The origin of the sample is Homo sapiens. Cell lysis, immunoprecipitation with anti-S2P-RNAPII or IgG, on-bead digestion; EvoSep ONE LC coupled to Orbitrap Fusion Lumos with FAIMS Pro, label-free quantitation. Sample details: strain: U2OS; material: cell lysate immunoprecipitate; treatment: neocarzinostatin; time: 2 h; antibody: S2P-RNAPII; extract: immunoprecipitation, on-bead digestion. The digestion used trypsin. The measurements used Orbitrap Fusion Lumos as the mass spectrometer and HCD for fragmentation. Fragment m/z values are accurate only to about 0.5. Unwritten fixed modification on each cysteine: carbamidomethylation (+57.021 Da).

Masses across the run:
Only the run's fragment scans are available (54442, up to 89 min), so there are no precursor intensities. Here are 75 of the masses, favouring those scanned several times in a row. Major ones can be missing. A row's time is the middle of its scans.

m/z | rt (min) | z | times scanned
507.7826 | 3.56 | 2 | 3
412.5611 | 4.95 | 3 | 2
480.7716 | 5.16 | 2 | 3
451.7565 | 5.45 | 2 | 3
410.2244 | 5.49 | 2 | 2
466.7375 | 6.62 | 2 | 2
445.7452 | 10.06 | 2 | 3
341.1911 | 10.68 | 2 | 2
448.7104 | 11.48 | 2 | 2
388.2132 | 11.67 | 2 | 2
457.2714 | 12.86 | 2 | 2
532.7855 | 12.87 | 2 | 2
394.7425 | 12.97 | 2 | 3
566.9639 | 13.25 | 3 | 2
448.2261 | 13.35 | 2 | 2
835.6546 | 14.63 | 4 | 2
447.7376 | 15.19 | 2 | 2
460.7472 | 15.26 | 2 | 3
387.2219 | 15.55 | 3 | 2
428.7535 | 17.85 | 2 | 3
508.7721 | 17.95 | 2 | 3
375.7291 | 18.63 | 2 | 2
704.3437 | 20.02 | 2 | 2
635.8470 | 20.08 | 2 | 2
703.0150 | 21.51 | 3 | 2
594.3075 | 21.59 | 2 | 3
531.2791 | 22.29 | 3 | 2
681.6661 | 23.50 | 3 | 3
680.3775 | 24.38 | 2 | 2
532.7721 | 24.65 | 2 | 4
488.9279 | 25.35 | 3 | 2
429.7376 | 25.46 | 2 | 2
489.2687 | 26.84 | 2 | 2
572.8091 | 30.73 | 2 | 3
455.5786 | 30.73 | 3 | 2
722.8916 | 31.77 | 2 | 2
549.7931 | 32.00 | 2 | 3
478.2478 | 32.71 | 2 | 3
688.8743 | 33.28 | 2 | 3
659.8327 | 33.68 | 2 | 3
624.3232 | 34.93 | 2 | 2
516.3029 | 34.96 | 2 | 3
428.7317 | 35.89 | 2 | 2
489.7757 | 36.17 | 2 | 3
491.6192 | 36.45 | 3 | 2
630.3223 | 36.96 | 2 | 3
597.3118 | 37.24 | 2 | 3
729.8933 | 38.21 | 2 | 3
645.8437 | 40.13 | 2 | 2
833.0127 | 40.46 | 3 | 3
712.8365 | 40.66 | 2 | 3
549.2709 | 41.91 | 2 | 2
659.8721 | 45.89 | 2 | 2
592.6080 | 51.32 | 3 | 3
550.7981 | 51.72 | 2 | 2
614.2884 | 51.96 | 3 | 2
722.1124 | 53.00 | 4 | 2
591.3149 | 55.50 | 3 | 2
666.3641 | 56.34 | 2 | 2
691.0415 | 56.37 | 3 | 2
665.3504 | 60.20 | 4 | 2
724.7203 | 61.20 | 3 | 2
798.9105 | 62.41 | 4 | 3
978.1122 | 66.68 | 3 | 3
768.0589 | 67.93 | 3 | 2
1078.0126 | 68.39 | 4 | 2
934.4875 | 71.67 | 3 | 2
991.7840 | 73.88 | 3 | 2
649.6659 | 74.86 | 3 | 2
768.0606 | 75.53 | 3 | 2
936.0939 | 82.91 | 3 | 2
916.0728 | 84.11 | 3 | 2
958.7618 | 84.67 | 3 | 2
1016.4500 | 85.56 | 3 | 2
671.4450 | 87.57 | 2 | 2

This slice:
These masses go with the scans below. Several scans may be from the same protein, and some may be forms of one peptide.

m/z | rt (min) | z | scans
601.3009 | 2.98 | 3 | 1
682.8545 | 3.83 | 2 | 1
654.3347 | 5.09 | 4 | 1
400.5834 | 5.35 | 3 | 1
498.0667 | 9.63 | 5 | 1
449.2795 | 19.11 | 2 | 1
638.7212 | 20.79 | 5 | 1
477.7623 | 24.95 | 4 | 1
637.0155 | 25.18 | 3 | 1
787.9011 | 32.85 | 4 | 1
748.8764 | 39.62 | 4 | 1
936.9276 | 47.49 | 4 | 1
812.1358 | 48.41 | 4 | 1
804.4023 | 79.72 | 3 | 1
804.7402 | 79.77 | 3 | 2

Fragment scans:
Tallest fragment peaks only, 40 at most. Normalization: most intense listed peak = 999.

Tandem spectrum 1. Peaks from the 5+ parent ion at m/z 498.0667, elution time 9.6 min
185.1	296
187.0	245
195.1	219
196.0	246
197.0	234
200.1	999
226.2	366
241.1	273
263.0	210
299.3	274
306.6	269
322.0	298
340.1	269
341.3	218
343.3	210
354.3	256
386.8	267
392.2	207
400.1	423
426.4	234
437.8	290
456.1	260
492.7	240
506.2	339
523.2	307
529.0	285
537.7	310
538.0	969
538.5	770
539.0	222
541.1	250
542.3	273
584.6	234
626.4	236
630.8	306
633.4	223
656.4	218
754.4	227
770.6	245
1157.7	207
Interpreted peaks: y4 = 392.2, y5 = 523.2, y10^2+ = 538.0, y12^2+ = 630.8, y16^3+ = 541.1, b2 = 200.1, b3 = 299.3, b4 = 400.1, y5-17 = 506.2, y6-18 or b13-18^2+ = 633.4
Potential peptides:
  AKVTLQKPGESSGEGLRPQMASSK, probability 0.90
From: Mediator of RNA polymerase II transcription subunit 1 (MED1, Q15648)

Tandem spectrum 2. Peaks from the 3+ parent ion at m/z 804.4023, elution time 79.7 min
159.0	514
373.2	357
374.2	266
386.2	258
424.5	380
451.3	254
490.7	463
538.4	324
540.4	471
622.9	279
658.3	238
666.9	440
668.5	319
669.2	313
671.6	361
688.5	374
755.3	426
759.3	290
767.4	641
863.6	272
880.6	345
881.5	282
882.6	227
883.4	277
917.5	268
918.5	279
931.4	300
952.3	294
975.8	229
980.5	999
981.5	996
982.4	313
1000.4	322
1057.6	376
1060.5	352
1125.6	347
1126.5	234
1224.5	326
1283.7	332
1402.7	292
Interpreted peaks: y3 = 451.3, y7 = 883.4, y8 = 980.5, y8^2+ = 490.7, b6 = 668.5, b7 = 767.4, b8 = 880.6, b11 = 1283.7, b8-17 or y14-17^2+ = 863.6
Potential peptides:
  RATPIEVLCENFPEMATYLR at M+1, probability 0.90
From: Casein kinase I isoform gamma-3 (CSNK1G3, Q9Y6M4)

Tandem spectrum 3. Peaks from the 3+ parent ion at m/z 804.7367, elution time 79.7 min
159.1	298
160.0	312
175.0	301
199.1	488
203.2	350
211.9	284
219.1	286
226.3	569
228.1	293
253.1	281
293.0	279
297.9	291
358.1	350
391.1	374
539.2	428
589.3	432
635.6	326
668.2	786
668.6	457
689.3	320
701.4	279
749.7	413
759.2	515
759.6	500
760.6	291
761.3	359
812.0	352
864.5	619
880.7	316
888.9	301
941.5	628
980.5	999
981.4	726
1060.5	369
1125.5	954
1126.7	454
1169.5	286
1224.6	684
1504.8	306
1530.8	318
Interpreted peaks: y1 = 175.0, y3^2+ = 226.3, y8 = 980.5, y12 = 1530.8, b2 = 228.1, b5 = 539.2, b6 = 668.2, b8 = 880.7, b10 = 1169.5, y8 13C = 981.4
Potential peptides:
  RATPIEVLCENFPEMATYLR at M+2, probability 0.85
From: Casein kinase I isoform gamma-3 (CSNK1G3, Q9Y6M4)

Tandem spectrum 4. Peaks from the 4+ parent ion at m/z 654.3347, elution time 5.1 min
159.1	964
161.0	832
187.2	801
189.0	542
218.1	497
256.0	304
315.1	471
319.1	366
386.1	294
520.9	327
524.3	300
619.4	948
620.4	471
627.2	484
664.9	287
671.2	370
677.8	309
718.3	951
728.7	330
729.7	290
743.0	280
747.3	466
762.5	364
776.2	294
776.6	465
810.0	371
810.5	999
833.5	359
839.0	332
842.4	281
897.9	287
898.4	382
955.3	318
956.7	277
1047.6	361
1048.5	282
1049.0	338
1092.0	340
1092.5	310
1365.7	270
Interpreted peaks: y2 = 218.1, y7 = 619.4, y8 = 718.3, y11 = 1047.6, y11^2+ = 524.3, y18^2+ = 898.4, y19^2+ = 955.3, y21^2+ = 1049.0, y22^2+ = 1092.0, y22^3+ = 728.7, y24^3+ = 776.6, b2 = 187.2, a2 = 159.1, y15^2+ or y23^3+ = 747.3, y7 13C = 620.4
Potential peptides:
  VSTSGSSVDSSKKTSESKNVGSTGVAK, probability 0.99
From: Mediator of RNA polymerase II transcription subunit 1 (MED1, Q15648)

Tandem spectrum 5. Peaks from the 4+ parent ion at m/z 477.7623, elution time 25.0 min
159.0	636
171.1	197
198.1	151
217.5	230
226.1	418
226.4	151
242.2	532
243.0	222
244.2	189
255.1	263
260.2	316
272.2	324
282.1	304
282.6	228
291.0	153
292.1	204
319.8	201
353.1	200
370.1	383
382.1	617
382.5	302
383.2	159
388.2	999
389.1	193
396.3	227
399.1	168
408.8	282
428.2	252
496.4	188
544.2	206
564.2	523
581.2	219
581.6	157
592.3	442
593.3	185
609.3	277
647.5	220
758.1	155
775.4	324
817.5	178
Interpreted peaks: y4 = 388.2, y6 = 647.5, y7 = 775.4, b3 = 399.1, b4 = 496.4, b5 = 609.3, b2-17 = 226.1, b3-17 = 382.1, b5-17 = 592.3, y3 or y8-18^3+ = 291.0, imm(W) = 159.0, y4 13C = 389.1, b5-17 13C = 593.3
Potential peptides:
  QNRPIPQWIQMKPGSK, probability 0.99
From: Ribosomal protein eL39-like 2 (RPL39L, Q96EH5)

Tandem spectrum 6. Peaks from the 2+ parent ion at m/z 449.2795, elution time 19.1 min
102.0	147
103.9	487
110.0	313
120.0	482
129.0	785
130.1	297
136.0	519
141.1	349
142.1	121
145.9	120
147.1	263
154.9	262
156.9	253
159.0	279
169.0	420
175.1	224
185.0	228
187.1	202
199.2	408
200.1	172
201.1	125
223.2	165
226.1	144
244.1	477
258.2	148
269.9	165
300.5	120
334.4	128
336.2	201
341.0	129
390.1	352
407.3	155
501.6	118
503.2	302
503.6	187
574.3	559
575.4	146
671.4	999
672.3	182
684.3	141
Interpreted peaks: none
Potential peptides: no reliable match

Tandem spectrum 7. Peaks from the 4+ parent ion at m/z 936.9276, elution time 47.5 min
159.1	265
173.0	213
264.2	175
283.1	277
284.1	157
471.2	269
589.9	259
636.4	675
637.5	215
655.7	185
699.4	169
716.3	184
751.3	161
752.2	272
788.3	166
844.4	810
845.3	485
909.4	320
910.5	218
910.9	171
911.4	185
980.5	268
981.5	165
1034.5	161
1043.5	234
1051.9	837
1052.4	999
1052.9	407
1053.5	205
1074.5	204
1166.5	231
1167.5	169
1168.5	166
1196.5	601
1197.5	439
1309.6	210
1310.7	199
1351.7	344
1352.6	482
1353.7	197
Interpreted peaks: y5 = 636.4, y6 = 751.3, y8 = 909.4, y9 = 980.5, y10 = 1166.5, y12 = 1351.7, y17^2+ = 910.9, y20^2+ = 1052.4, b5 = 716.3, b7 = 844.4, b11 = 1196.5, b12 = 1309.6, y4-18 or b8^2+ = 471.2, y20-17^2+ or y20-18^2+ = 1043.5, imm(W) = 159.1, y5 13C = 637.5, b7 13C = 845.3, y8 13C = 910.5, y9 13C = 981.5, y10 13C = 1167.5, b11 13C = 1197.5, b12 13C = 1310.7
Potential peptides:
  DRWEEAGPPSALSSSAPGQGPEADGQWASADFREGK at M+1, probability 0.30
From: Death-inducer obliterator 1 (DIDO1, Q9BTC0), if the peptide is right

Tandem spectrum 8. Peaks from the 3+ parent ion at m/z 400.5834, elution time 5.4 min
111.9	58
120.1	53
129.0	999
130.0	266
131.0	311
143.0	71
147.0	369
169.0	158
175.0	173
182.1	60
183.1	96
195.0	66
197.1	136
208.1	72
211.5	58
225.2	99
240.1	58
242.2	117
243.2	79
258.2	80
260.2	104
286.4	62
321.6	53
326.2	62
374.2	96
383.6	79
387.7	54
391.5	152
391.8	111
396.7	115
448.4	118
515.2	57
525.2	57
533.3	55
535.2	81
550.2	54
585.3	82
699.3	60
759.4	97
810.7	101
Interpreted peaks: none
Potential peptides: no peptide assigned

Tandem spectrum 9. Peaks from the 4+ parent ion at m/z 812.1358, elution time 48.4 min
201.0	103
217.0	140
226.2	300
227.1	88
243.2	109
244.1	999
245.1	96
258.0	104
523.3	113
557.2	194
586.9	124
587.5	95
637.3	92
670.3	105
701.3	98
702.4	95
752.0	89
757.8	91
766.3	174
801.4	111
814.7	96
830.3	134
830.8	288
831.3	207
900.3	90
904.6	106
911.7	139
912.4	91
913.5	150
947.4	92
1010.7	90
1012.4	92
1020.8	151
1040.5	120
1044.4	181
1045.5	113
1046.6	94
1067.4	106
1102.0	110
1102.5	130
Interpreted peaks: y2 = 244.1, y5 = 557.2, y8 = 913.5, y9 = 1044.4, b10^2+ = 586.9, b12^2+ = 701.3, b13^2+ = 766.3, b14^2+ = 830.8, b15^2+ = 912.4, y2-18 = 226.2, b9-17 = 1040.5, b11^2+ or b16^3+ = 637.3, y9 13C = 1045.5
Potential peptides:
  KGPLGRWDFDTQEEYSEYMNNKEALPK, probability 0.90
From: Protein Red (IK, Q13123)

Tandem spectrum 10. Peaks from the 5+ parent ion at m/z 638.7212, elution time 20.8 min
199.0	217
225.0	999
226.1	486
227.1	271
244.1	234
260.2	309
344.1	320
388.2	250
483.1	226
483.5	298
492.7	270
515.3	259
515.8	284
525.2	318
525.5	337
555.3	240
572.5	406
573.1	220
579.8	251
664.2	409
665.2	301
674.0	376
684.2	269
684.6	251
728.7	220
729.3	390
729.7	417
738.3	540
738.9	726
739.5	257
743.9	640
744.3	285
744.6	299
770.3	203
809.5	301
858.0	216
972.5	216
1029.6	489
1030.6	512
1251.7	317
Interpreted peaks: y2 = 260.2, y9 = 972.5, y10 = 1029.6, y10^2+ = 515.8, y11^2+ = 579.8, y14^2+ = 743.9, y15^2+ = 809.5, y16^2+ = 858.0, y16^3+ = 572.5, b2 = 225.0, b3 = 388.2, b5 = 664.2, b11^2+ = 674.0, b12^2+ = 738.3
Potential peptides:
  HSYFEKPKVDDEPMDVDKGPGSTKELIK, probability 0.90
From: Protein Red (IK, Q13123)

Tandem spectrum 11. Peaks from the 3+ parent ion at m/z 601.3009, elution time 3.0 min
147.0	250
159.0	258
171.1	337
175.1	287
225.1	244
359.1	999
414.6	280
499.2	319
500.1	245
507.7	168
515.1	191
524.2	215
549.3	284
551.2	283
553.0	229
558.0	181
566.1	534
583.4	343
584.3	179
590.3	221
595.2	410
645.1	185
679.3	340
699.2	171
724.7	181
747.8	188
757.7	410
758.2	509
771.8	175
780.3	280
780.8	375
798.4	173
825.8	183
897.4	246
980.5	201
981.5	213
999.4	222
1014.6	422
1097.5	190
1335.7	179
Interpreted peaks: y1 = 147.0, y5 = 551.2, y6 = 679.3, y9 = 981.5, y10^2+ = 549.3, y15^2+ = 757.7, b12-18^2+ = 553.0, a2 = 159.0, prec-18^3+ = 595.2
Potential peptides:
  VSTSGSSVDSSKKTSESK at M+1, probability 0.80
From: Mediator of RNA polymerase II transcription subunit 1 (MED1, Q15648), if the peptide is right

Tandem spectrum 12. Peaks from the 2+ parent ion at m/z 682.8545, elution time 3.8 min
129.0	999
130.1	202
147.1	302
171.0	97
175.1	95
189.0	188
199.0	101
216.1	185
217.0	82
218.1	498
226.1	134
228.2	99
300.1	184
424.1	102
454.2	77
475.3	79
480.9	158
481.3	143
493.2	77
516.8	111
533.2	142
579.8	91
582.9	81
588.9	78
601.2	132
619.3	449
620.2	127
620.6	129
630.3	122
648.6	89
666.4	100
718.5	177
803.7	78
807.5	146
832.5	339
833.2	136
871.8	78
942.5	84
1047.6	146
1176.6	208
Compared with scan 4, the neutral mass is about 1249.62 Da lighter. The peaks in common include scan 4's y2, y7, y8 and y11.
Interpreted peaks: y1 = 147.1, y2 = 218.1, y5 = 475.3, y7 = 619.3, y8 = 718.5, y9 = 832.5, y10^2+ = 480.9, y11 = 1047.6, y12 = 1176.6, y12^2+ = 588.9, b2 = 189.0, b5 = 533.2, y1-18 = 129.0, y10-18 = 942.5, y12-18^2+ = 579.8, b2-18 = 171.0, b3-18 = 300.1, b6-17 = 630.3, y7 13C = 620.2
Potential peptides:
  TSESKNVGSTGVAK, probability 0.99
From: Mediator of RNA polymerase II transcription subunit 1 (MED1, Q15648)

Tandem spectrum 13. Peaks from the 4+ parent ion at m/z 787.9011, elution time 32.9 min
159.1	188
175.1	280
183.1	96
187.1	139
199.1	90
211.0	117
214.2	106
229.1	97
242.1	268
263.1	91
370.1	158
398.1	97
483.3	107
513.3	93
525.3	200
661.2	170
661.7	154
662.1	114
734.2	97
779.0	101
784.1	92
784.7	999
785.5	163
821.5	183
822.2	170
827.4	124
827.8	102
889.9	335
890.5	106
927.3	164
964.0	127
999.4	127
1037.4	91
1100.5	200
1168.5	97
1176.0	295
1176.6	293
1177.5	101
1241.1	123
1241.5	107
Interpreted peaks: y1 = 175.1, y4 = 525.3, y4^2+ = 263.1, y21^2+ = 1176.0, y21^3+ = 784.7, y24^3+ = 889.9, y25^3+ = 927.3, b2 = 242.1, b3 = 370.1, b4 = 483.3, b20-18^2+ = 1100.5, a2 = 214.2
Potential peptides:
  LKQLSVEPYSQEEAERAAGMGSYVPPRR, probability 0.90
From: Zinc finger protein 593 (ZNF593, O00488)

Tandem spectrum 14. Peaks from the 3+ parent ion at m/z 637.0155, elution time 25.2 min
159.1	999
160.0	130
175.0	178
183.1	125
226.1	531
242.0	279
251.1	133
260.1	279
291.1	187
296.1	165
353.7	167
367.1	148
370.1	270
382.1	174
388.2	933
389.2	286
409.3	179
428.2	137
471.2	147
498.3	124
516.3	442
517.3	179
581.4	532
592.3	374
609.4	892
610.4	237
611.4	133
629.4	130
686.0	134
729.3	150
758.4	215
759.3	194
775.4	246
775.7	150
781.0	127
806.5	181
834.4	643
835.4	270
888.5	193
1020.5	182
Interpreted peaks: y3 = 291.1, y4 = 388.2, y5 = 516.3, y7 = 775.4, y8 = 888.5, b5 = 609.4, b6^2+ = 353.7, b7 = 834.4, b8 = 1020.5, y4-18 = 370.1, y5-18 = 498.3, y6-18 = 629.4, y7-17 = 758.4, b2-17 = 226.1, b3-17 = 382.1, b5-17 = 592.3, a5 = 581.4, imm(W) = 159.1, y4 13C = 389.2, y5 13C = 517.3, b5 13C = 610.4, b7 13C = 835.4
Potential peptides:
  QNRPIPQWIQMKPGSK at M+1, probability 0.99
From: Ribosomal protein eL39-like 2 (RPL39L, Q96EH5)

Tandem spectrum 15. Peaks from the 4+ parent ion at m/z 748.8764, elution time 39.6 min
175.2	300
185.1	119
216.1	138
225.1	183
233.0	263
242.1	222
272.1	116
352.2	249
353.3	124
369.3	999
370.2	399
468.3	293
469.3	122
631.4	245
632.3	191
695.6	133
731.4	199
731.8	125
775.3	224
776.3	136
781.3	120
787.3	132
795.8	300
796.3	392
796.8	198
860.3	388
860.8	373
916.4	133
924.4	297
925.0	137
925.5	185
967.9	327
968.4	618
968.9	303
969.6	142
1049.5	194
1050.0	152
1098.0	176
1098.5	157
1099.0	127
Compared with scan 13, this peptide measures about 156.10 Da lighter. Shared peaks include that scan's y1. Shifted by that mass, divided by the ion's charge: scan 13's y4 to 369.3 (y3 here), y4^2+ to 185.1 (y3^2+ here), y21^2+ to 1098.0 (y20^2+ here).
Interpreted peaks: y1 = 175.2, y2 = 272.1, y3 = 369.3, y3^2+ = 185.1, y4 = 468.3, y5 = 631.4, y7 = 775.3, y13^2+ = 695.6, y14^2+ = 731.4, y15^2+ = 796.3, y16^2+ = 860.3, y17^2+ = 924.4, y18^2+ = 968.4, y19^2+ = 1049.5, y20^2+ = 1098.0, b2-17 = 225.1, b2 or b4^2+ = 242.1, b3-18 or y3-17 = 352.2, y4 13C = 469.3, y7 13C = 776.3
Potential peptides:
  LKQLSVEPYSQEEAERAAGMGSYVPPR, probability 0.99
From: Zinc finger protein 593 (ZNF593, O00488)

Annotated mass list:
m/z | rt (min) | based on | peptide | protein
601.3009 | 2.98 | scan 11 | VSTSGSSVDSSKKTSESK at M+1 (uncertain) | MED1, if the peptide is right
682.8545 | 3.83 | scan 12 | TSESKNVGSTGVAK | MED1
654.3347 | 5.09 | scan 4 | VSTSGSSVDSSKKTSESKNVGSTGVAK | MED1
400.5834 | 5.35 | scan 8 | no label | -
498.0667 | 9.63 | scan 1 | AKVTLQKPGESSGEGLRPQMASSK | MED1
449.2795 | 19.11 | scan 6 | no label | -
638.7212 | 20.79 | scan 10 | HSYFEKPKVDDEPMDVDKGPGSTKELIK | IK
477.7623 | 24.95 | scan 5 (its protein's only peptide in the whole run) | QNRPIPQWIQMKPGSK | RPL39L (rests on one peptide)
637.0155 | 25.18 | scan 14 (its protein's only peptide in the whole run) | QNRPIPQWIQMKPGSK at M+1 | RPL39L (rests on one peptide)
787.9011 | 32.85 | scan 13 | LKQLSVEPYSQEEAERAAGMGSYVPPRR | ZNF593
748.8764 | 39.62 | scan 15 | LKQLSVEPYSQEEAERAAGMGSYVPPR | ZNF593
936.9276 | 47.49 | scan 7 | DRWEEAGPPSALSSSAPGQGPEADGQWASADFREGK at M+1 (only a guess) | DIDO1, if the peptide is right
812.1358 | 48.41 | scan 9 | KGPLGRWDFDTQEEYSEYMNNKEALPK | IK
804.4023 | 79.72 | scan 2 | RATPIEVLCENFPEMATYLR at M+1 | CSNK1G3
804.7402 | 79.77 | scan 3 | RATPIEVLCENFPEMATYLR at M+2 | CSNK1G3

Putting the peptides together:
- Scans 1, 4 and 12: 3 peptides of Mediator of RNA polymerase II transcription subunit 1 (MED1, Q15648). These scans cover residues 1365-1391 and 1406-1429 of its 1581 residues. Scan 11 may belong here too.
- Scans 9 and 10: 2 peptides of Protein Red (IK, Q13123). These scans cover residues 381-408 and 475-501 of its 557 residues.
- Scans 13 and 15: 2 peptides of Zinc finger protein 593 (ZNF593, O00488). These scans cover residues 89-116 of its 134 residues.